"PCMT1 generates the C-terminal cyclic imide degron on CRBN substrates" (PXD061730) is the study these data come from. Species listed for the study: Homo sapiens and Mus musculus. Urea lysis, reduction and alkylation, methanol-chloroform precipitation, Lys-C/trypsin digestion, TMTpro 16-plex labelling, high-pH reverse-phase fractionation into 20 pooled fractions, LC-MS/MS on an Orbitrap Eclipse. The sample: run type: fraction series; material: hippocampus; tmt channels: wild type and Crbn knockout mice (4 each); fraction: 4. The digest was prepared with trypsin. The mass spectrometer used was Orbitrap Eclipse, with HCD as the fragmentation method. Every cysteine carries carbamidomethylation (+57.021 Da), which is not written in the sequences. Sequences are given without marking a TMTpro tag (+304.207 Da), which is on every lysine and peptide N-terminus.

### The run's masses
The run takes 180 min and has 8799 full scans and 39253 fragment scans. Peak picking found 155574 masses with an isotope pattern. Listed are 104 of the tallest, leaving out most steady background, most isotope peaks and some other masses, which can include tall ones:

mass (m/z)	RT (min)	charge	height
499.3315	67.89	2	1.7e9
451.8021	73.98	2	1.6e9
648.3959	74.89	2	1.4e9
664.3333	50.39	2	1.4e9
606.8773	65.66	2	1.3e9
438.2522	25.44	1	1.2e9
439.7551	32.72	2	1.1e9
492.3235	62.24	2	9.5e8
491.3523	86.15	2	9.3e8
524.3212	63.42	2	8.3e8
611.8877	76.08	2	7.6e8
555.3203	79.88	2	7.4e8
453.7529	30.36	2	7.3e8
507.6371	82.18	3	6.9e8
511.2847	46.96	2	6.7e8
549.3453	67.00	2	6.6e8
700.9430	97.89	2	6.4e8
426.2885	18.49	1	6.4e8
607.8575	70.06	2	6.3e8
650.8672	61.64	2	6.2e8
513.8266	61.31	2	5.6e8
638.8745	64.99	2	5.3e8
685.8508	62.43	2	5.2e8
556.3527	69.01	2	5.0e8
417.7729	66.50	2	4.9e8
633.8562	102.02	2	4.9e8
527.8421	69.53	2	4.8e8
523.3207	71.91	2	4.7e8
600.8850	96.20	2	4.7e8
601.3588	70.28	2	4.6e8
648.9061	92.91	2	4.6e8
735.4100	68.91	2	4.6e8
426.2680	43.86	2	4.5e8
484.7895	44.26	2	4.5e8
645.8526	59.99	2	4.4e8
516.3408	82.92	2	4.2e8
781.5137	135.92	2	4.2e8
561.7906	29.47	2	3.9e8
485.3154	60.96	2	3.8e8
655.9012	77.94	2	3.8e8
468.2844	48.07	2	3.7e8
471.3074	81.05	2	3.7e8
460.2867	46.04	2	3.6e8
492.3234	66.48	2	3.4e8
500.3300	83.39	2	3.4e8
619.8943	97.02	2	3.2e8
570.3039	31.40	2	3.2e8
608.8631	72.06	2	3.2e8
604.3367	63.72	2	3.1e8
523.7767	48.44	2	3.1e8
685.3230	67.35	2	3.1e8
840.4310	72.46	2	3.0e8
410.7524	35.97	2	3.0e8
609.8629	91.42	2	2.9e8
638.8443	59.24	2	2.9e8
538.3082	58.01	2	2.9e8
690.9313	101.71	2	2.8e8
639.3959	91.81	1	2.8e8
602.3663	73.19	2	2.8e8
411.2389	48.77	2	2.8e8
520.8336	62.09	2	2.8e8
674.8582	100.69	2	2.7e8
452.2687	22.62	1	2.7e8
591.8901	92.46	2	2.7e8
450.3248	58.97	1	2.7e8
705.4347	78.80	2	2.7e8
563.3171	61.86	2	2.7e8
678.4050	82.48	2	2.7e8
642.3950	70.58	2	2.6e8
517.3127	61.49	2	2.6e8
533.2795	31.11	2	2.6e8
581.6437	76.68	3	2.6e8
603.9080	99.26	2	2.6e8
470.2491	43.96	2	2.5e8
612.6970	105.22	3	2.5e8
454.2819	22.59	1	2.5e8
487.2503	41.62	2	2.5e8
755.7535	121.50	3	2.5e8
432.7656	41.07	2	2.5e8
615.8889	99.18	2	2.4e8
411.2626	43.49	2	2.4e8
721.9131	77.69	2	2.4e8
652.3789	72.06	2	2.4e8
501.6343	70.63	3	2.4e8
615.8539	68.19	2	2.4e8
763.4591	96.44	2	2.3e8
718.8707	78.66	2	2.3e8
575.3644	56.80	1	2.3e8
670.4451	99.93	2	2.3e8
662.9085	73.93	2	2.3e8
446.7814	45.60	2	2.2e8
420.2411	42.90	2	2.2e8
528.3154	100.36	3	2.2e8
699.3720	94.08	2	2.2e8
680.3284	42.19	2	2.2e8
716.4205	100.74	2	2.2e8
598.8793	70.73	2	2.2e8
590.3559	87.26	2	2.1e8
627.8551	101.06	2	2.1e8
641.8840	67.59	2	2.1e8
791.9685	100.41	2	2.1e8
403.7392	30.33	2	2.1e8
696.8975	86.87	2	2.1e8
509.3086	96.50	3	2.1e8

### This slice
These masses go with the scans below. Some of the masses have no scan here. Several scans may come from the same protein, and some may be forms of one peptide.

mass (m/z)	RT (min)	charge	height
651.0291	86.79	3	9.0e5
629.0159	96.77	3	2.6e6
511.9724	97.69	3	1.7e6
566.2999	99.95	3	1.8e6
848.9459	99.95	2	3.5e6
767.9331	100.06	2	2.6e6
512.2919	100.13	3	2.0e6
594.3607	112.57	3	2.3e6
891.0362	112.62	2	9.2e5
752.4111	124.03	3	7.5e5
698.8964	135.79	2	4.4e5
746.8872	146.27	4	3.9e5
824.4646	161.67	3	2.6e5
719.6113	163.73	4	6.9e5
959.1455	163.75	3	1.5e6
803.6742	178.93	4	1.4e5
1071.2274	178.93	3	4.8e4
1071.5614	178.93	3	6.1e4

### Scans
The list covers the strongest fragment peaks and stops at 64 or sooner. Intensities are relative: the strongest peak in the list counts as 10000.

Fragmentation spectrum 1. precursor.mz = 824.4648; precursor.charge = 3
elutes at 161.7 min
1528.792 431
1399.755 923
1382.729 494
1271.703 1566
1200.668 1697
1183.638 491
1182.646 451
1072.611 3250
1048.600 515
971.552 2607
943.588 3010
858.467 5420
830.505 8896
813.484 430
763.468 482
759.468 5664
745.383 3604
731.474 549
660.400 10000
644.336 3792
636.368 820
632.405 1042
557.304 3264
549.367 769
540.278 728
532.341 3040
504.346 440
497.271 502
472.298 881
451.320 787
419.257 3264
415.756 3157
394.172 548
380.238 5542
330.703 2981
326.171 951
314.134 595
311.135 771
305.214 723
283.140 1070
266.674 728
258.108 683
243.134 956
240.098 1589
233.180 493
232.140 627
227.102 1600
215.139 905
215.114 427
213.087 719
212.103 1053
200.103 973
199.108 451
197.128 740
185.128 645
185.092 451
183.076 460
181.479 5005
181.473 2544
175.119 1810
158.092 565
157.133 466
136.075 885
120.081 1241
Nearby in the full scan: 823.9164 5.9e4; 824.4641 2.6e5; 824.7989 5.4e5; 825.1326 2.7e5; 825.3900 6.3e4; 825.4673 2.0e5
Potential peptides: {"NLQVALEQAQTILTSPEVGR": "almost certain, 99%"}
Source protein: Nesprin-1 (Syne1, Q6ZWR6)
What each peak is:
int AL-CO 157.133
y1-NH3 158.092
y1 175.119
int SP 185.092
int AL 185.128
int TI-H2O 197.128
int PE-CO 199.108
int QA 200.103
y2-NH3 215.114
int TI 215.139
int PE 227.102
y2 232.140
int EQ-H2O 240.098
int LE 243.134
int EQ 258.108
intact tag 305.214
int SPE 314.134
int PEV 326.171
b1 419.257
a2 504.346
b2 532.341
y5-NH3 540.278
y5 557.304
a3 632.405
y6 644.336
b3 660.400
a4 731.474
y7 745.383
b4 759.468
b5-NH3 813.484
b5 830.505
y8 858.467
b6 943.588
y9 971.552
y11-H2O 1182.646
y11-NH3 1183.638
y13-NH3 1382.729
y13 1399.755
y14 1528.792

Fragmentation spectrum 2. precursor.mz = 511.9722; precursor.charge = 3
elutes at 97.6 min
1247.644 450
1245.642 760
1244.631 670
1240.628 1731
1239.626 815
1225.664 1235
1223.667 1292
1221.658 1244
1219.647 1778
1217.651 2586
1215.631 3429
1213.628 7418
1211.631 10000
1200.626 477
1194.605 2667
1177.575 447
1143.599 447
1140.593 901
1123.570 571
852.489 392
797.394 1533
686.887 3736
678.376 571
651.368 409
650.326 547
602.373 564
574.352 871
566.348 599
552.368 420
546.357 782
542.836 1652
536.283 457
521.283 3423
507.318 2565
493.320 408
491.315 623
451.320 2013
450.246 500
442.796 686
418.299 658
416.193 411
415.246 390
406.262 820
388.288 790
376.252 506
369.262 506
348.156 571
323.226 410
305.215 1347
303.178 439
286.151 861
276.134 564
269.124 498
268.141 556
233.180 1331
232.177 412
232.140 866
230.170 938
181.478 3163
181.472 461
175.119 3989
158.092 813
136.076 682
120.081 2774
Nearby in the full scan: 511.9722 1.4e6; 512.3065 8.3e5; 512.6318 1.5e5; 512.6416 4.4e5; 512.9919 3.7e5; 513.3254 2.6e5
Potential peptides: {"KFEAFQR": "almost certain, 99%"}
Source protein: Nesprin-1 (Syne1, Q6ZWR6)
What each peak is:
Imm-F 120.081
y1-NH3 158.092
y1 175.119
y2-NH3 286.151
y2 303.178
intact tag 305.215
int FEA 348.156
b1²⁺ 369.262
b2²⁺ 442.796
y3 450.246
b3²⁺ 507.318
y4 521.283
b4²⁺ 542.836
y5 650.326
y6 797.394

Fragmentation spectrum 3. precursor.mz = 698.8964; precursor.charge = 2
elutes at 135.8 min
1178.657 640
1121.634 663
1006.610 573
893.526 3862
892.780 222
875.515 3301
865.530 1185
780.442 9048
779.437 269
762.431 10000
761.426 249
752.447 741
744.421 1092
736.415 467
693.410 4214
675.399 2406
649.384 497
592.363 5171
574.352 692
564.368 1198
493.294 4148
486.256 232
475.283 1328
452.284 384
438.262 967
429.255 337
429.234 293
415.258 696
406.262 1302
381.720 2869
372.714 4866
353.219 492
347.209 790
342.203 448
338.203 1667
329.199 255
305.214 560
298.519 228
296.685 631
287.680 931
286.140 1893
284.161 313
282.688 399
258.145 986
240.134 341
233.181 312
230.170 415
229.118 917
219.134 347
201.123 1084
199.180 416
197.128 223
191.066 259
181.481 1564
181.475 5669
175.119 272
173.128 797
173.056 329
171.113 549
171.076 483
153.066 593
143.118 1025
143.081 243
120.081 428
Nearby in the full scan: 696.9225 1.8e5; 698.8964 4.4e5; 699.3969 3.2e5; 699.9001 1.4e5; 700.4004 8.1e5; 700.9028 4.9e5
Potential peptides: {"TSVTSLLDGLS": "almost certain, 99%"}
Source protein: Nesprin-1 (Syne1, Q6ZWR6)
What each peak is:
int GL-CO 143.118
int GL 171.113
int DG 173.056
y2-H2O 201.123
y2 219.134
int LD 229.118
y3-H2O 258.145
int LDG 286.140
intact tag 305.214
int LLD 342.203
b1 406.262
int SLLD 429.234
b2-H2O 475.283
y5-H2O 486.256
b2 493.294
a3 564.368
b3-H2O 574.352
b3 592.363
b4-H2O 675.399
b4 693.410
a5 752.447
b5-H2O 762.431
b5 780.442
a6 865.530
b6-H2O 875.515
b6 893.526
b7 1006.610
b8 1121.634
b9 1178.657

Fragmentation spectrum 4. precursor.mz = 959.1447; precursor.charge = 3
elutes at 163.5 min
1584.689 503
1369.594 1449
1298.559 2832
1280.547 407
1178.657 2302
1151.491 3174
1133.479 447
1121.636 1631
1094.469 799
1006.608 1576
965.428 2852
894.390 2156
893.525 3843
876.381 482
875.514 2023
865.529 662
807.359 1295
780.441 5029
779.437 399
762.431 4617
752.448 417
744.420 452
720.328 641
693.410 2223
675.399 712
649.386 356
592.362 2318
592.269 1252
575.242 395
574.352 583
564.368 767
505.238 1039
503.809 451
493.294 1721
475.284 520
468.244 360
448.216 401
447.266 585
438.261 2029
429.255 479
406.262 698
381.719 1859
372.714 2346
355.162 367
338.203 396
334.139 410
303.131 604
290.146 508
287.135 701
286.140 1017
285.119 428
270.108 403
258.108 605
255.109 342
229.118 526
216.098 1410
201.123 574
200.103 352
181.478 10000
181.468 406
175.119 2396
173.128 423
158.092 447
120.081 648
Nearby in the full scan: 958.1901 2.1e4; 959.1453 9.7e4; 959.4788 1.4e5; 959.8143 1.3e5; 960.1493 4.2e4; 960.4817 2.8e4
Against scan 3, the neutral mass is about 1478.63 Da heavier. The peaks in common include scan 3's b2, b3, b4, b5, b6, b7, b8 and b9.
Potential peptides: {"TSVTSLLDGLSQAFGEASSQSGGTDR": "almost certain, 99%"}
Source protein: Nesprin-1 (Syne1, Q6ZWR6)
What each peak is:
Imm-F 120.081
y1-NH3 158.092
int VT-CO 173.128
y1 175.119
int QA 200.103
int VT 201.123
y4-NH3²⁺ 216.098
int LD 229.118
int GEA 258.108
int SSQ-H2O 285.119
int LDG 286.140
int SQA 287.135
y2 290.146
int SSQ 303.131
int FGE 334.139
b1 406.262
y4 448.216
b2-H2O 475.284
b2 493.294
y5 505.238
a3 564.368
b3-H2O 574.352
y6-NH3 575.242
y6 592.269
b3 592.362
b4-H2O 675.399
b4 693.410
y7 720.328
a5 752.448
b5-H2O 762.431
b5 780.441
y8 807.359
a6 865.529
b6-H2O 875.514
y9-H2O 876.381
b6 893.525
y9 894.390
y10 965.428
b7 1006.608
y11 1094.469
b8 1121.636
y12-H2O 1133.479
y12 1151.491
b9 1178.657
y13-H2O 1280.547
y13 1298.559
y14 1369.594
y16 1584.689

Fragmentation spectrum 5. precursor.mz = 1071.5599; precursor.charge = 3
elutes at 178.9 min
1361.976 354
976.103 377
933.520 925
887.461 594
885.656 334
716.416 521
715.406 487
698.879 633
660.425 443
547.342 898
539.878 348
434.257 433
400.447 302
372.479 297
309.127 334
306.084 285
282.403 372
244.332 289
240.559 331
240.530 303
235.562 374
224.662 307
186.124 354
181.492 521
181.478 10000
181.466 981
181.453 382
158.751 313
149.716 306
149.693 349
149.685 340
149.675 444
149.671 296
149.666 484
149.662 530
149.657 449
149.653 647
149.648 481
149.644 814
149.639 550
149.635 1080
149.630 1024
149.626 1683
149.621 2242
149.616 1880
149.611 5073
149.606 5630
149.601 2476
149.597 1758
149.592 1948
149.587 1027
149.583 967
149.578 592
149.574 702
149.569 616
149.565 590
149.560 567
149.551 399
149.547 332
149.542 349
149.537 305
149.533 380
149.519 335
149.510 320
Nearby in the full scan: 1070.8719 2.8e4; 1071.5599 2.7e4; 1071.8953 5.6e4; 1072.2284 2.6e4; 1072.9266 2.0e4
Potential peptides: {"ELISADLEHTLAELQELDGDVQEALR via the M+1 peak": "about even, 60%"}
Source protein: Nesprin-1 (Syne1, Q6ZWR6), if the peptide is right
What each peak is:
b1 434.257
b2 547.342
b3 660.425
y6 715.406
y6 M+1 716.416
y8 887.461
b6 933.520

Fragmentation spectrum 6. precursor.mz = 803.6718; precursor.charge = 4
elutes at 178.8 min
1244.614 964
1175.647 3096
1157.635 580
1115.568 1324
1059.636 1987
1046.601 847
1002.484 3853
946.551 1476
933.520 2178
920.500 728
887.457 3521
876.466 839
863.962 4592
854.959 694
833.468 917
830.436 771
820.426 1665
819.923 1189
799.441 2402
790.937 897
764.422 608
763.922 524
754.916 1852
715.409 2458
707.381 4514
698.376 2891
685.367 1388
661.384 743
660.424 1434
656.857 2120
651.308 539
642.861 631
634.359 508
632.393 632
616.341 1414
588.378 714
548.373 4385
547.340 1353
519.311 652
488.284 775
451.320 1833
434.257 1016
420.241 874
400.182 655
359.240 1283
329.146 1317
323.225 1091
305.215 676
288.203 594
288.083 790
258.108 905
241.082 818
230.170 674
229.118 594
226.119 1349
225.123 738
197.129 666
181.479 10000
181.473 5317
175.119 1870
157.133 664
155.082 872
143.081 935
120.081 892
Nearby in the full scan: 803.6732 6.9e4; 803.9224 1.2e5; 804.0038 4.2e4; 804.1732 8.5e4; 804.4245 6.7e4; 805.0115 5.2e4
Potential peptides: {"ELISADLEHTLAELQELDGDVQEALR": "almost certain, 99%"}
Source protein: Nesprin-1 (Syne1, Q6ZWR6)
What each peak is:
y1 175.119
int DL 229.118
int QE 258.108
int DGD 288.083
y2 288.203
intact tag 305.215
int QEA 329.146
y3 359.240
int GDVQ 400.182
b1 434.257
y4 488.284
b2 547.340
y5 616.341
b9²⁺ 656.857
b3 660.424
y6-NH3 698.376
b10²⁺ 707.381
y6 715.409
b11-H2O²⁺ 754.916
b11²⁺ 763.922
b11²⁺ M+1 764.422
b12²⁺ 799.441
y7 830.436
b13-H2O²⁺ 854.959
b13²⁺ 863.962
y8 887.457
b14²⁺ 920.500
b6 933.520
y9 1002.484
b7 1046.601
y10 1115.568
b8-H2O 1157.635
b8 1175.647
y11 1244.614

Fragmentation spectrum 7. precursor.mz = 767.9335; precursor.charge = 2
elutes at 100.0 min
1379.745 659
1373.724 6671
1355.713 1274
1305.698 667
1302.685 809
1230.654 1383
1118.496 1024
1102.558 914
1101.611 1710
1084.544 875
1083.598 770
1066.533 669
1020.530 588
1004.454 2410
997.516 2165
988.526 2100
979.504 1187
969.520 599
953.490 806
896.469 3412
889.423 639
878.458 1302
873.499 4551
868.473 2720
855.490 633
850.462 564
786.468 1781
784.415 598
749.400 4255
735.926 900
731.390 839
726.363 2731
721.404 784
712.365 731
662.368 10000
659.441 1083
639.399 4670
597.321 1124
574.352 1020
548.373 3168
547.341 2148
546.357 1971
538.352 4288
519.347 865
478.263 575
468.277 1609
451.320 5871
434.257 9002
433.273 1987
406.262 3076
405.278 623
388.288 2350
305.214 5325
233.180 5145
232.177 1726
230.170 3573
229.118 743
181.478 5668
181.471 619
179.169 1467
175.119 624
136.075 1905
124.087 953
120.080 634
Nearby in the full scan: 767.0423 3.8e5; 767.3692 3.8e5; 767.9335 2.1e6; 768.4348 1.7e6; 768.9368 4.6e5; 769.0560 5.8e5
Potential peptides: {"ELDSFTSK": "almost certain, 99%"}
Source protein: Nesprin-1 (Syne1, Q6ZWR6)
What each peak is:
Imm-F 120.080
int LD 229.118
intact tag 305.214
a1 406.262
b1 434.257
y1 451.320
a2 519.347
y2 538.352
b2 547.341
y3 639.399
b3 662.368
a4 721.404
b4-H2O 731.390
b4 749.400
y4 786.468
y5-H2O 855.490
a5 868.473
y5 873.499
b5-H2O 878.458
b5 896.469
a6 969.520
b6-H2O 979.504
y6 988.526
b6 997.516
b7-H2O 1066.533
y7-H2O 1083.598
b7 1084.544
y7 1101.611

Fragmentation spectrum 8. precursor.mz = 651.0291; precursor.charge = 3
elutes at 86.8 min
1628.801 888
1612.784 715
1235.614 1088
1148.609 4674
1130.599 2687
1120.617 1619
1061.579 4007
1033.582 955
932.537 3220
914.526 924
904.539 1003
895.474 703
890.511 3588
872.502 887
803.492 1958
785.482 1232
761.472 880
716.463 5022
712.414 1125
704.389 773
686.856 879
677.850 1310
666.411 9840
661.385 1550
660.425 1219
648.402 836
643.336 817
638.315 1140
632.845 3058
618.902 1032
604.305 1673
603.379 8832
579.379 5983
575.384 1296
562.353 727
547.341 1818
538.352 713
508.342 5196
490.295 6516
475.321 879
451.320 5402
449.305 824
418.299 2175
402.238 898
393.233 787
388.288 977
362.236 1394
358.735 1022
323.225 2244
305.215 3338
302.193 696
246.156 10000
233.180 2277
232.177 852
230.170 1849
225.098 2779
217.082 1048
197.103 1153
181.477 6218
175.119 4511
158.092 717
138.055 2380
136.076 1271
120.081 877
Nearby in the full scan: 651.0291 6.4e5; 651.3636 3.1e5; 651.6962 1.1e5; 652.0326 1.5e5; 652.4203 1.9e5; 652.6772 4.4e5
Potential peptides: {"GQLLSEESHSAGK": "almost certain, 99%"}
Source protein: Nesprin-1 (Syne1, Q6ZWR6)
What each peak is:
int SH-CO 197.103
int SE 217.082
int SH 225.098
intact tag 305.215
b1 362.236
y5-H2O²⁺ 393.233
y5²⁺ 402.238
y1 451.320
b2 490.295
y2 508.342
y3-NH3 562.353
a3 575.384
y3 579.379
b3 603.379
b9²⁺ 643.336
y4-H2O 648.402
y4 666.411
b10-H2O²⁺ 677.850
b10²⁺ 686.856
b4 716.463
b5-H2O 785.482
b5 803.492
a6 904.539
b6-H2O 914.526
b6 932.537
a7 1033.582
b7 1061.579
a8 1120.617
b8-H2O 1130.599
b8 1148.609
y9 1235.614

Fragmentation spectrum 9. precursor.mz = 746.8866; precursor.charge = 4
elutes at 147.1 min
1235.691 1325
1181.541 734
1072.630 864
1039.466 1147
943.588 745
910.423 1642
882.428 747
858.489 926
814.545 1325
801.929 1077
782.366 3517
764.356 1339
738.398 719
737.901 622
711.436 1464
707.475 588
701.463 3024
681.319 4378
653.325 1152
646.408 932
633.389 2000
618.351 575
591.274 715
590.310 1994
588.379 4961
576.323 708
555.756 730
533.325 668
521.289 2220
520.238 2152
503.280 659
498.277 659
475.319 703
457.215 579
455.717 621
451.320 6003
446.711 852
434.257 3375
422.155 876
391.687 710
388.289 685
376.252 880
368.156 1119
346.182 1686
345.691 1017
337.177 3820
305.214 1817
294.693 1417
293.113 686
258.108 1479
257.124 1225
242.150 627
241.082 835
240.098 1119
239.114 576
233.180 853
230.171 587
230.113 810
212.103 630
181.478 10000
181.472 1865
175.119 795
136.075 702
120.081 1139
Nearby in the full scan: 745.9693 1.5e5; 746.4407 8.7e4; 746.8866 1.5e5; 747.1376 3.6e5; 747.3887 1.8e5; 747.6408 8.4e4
Potential peptides: {"ESCTQEAAALQQQYEEILHK": "almost certain, 99%"}
Source protein: Nesprin-1 (Syne1, Q6ZWR6)
What each peak is:
Imm-Y 136.075
int TQ-H2O 212.103
int TQ 230.113
int QE-H2O 240.098
int LQ 242.150
int QQ 257.124
int QE 258.108
int YE 293.113
y2²⁺ 294.693
intact tag 305.214
int YEE 422.155
b1 434.257
y1 451.320
b2-H2O 503.280
b2 521.289
y2 588.379
y7²⁺ 618.351
a3 653.325
b3 681.319
y3 701.463
y9-NH3²⁺ 737.901
y9-NH3²⁺ M+1 738.398
b4-H2O 764.356
b4 782.366
y10-NH3²⁺ 801.929
y4 814.545
a5 882.428
b5 910.423
y5 943.588
b6 1039.466
y6 1072.630
b8 1181.541
y7 1235.691

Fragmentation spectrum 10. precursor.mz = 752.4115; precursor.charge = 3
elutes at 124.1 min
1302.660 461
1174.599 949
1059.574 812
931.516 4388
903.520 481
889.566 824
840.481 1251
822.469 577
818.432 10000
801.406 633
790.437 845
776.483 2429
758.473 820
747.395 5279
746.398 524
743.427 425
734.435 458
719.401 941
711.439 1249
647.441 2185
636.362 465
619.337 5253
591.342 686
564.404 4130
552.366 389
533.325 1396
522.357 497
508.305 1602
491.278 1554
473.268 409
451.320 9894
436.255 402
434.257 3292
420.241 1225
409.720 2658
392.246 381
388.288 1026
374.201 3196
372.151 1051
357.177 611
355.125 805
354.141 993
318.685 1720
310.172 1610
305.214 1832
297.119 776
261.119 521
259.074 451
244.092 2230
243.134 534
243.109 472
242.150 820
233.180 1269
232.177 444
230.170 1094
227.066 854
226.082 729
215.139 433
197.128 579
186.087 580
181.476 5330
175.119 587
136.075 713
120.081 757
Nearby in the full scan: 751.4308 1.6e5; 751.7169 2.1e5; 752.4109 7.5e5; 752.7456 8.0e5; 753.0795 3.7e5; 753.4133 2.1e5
Potential peptides: {"EGQQAIQDQLEM[+15.9949]LK": "almost certain, 99%"}
Source protein: Nesprin-1 (Syne1, Q6ZWR6)
What each peak is:
int GQ 186.087
int LE-CO 215.139
int IQ 242.150
int LE 243.134
int QD 244.092
intact tag 305.214
int IQD 357.177
int QDQ 372.151
b1 434.257
y1 451.320
b2-H2O 473.268
b2 491.278
y2 564.404
a3 591.342
b3 619.337
y3-CH4SO 647.441
y3 711.439
y9²⁺ 719.401
b4 747.395
y4-CH4SO 776.483
a5 790.437
b5-NH3 801.406
b5 818.432
y4-H2O 822.469
y4 840.481
y5-CH4SO 889.566
a6 903.520
b6 931.516
b7 1059.574
b8 1174.599
b9 1302.660

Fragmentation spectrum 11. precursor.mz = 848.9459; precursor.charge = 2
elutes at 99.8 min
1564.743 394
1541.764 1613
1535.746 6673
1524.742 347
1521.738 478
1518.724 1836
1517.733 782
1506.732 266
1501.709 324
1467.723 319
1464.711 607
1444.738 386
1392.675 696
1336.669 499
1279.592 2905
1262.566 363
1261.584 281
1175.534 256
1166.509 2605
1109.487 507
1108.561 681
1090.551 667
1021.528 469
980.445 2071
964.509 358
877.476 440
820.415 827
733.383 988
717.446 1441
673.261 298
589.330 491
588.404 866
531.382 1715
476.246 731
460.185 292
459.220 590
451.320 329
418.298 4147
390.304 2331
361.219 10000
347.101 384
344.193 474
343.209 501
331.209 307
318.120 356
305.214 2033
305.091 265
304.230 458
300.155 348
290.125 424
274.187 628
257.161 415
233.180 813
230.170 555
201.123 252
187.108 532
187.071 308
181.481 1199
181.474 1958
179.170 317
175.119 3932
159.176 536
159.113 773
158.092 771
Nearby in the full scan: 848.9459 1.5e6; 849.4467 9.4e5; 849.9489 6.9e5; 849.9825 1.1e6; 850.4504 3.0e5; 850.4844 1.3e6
Potential peptides: {"LLGECSGSIDSVR": "almost certain, 99%"}
Source protein: Nesprin-1 (Syne1, Q6ZWR6)
What each peak is:
y1-NH3 158.092
int SV-CO 159.113
y1 175.119
int GE 187.071
int SV 187.108
int SI 201.123
y2-NH3 257.161
y2 274.187
int LGE 300.155
int CSG 305.091
intact tag 305.214
y3-H2O 343.209
y3-NH3 344.193
int GEC 347.101
y3 361.219
a1 390.304
b1 418.298
y4-NH3 459.220
int LGEC 460.185
y4 476.246
b2 531.382
b3 588.404
y5 589.330
b4 717.446
y7 733.383
y8 820.415
b5 877.476
b6 964.509
y9 980.445
b7 1021.528
b8-H2O 1090.551
b8 1108.561
y10 1109.487
y11 1166.509
y12-H2O 1261.584
y12-NH3 1262.566
y12 1279.592
b10 1336.669

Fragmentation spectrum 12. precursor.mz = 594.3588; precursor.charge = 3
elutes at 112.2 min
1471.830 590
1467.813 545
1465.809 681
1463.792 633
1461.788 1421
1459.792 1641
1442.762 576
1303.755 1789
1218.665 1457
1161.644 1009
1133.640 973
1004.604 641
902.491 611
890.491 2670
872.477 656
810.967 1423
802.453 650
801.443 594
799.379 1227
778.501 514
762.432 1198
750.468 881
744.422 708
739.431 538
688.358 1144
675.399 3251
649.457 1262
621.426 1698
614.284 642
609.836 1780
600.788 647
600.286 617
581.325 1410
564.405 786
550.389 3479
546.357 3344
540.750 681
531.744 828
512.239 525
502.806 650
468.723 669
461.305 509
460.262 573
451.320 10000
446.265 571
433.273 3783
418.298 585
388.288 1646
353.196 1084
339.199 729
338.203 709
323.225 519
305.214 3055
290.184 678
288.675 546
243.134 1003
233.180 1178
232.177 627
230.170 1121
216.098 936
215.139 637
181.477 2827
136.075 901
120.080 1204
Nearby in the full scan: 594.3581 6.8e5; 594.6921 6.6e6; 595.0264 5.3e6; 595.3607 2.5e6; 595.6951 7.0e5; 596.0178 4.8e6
Potential peptides: {"QLESQLEVVK": "almost certain, 99%"}
Source protein: Nesprin-1 (Syne1, Q6ZWR6)
What each peak is:
intact tag 305.214
b1 433.273
y1 451.320
b2 546.357
y2 550.389
y3 649.457
b3 675.399
b4-H2O 744.422
b4 762.432
y4 778.501
b5-H2O 872.477
b5 890.491

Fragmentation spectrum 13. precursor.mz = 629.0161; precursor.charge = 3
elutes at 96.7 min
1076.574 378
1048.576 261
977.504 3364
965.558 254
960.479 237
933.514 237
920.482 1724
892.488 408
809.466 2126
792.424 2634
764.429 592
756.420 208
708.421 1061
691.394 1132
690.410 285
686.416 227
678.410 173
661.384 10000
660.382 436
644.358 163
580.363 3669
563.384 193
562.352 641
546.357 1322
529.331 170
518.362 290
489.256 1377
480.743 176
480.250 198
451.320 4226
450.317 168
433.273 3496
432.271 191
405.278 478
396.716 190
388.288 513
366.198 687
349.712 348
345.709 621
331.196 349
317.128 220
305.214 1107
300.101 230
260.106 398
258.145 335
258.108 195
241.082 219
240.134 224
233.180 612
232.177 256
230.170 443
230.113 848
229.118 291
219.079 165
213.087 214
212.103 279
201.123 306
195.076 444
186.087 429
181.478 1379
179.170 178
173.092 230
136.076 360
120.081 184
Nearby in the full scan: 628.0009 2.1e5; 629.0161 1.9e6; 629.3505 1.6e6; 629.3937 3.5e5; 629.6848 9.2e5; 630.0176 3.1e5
Potential peptides: {"QLDMQGVTQEK": "almost certain, 99%"}
Source protein: Nesprin-1 (Syne1, Q6ZWR6)
What each peak is:
int QG 186.087
int VT 201.123
int TQ-H2O 212.103
int LD 229.118
int TQ 230.113
int GVT-H2O 240.134
int QE 258.108
int GVT 258.145
int MQ 260.106
intact tag 305.214
int MQG 317.128
y3-H2O²⁺ 345.709
a1 405.278
b1 433.273
y1 451.320
a2 518.362
b2-NH3 529.331
b2 546.357
y2-H2O 562.352
y2 580.363
b3-NH3 644.358
b3 661.384
y3-H2O 690.410
y3-NH3 691.394
y3 708.421
a4 764.429
b4 792.424
y4 809.466
a5 892.488
b5 920.482
b6-NH3 960.479
y6 965.558
b6 977.504
a7 1048.576
b7 1076.574

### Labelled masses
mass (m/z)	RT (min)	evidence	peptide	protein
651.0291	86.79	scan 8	GQLLSEESHSAGK	Syne1
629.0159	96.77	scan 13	QLDMQGVTQEK	Syne1
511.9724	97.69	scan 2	KFEAFQR	Syne1
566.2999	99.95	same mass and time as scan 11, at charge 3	LLGECSGSIDSVR	Syne1
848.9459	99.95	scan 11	LLGECSGSIDSVR	Syne1
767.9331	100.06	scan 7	ELDSFTSK	Syne1
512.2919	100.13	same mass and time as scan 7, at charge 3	ELDSFTSK	Syne1
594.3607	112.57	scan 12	QLESQLEVVK	Syne1
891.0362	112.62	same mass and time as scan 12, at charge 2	QLESQLEVVK	Syne1
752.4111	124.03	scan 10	EGQQAIQDQLEM[+15.9949]LK	Syne1
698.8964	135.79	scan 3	TSVTSLLDGLS	Syne1
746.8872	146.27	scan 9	ESCTQEAAALQQQYEEILHK	Syne1
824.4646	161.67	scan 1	NLQVALEQAQTILTSPEVGR	Syne1
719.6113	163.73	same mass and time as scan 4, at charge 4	TSVTSLLDGLSQAFGEASSQSGGTDR	Syne1
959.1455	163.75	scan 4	TSVTSLLDGLSQAFGEASSQSGGTDR	Syne1
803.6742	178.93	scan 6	ELISADLEHTLAELQELDGDVQEALR	Syne1
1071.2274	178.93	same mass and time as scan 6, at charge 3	ELISADLEHTLAELQELDGDVQEALR	Syne1
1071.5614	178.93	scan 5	ELISADLEHTLAELQELDGDVQEALR via the M+1 peak (uncertain)	Syne1, if the peptide is right

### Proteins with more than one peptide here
- Scans 1, 2, 3, 4, 6, 7, 8, 9, 10, 11, 12 and 13: 12 peptides of Nesprin-1 (Syne1, Q6ZWR6). These scans cover residues 1621-1640, 2139-2146, 2579-2591, 2696-2709, 4787-4796, 4955-4980, 5641-5660, 6196-6206, 6352-6377, 8044-8050 and 8379-8391 of its 8799 residues. Scan 5 may belong here too.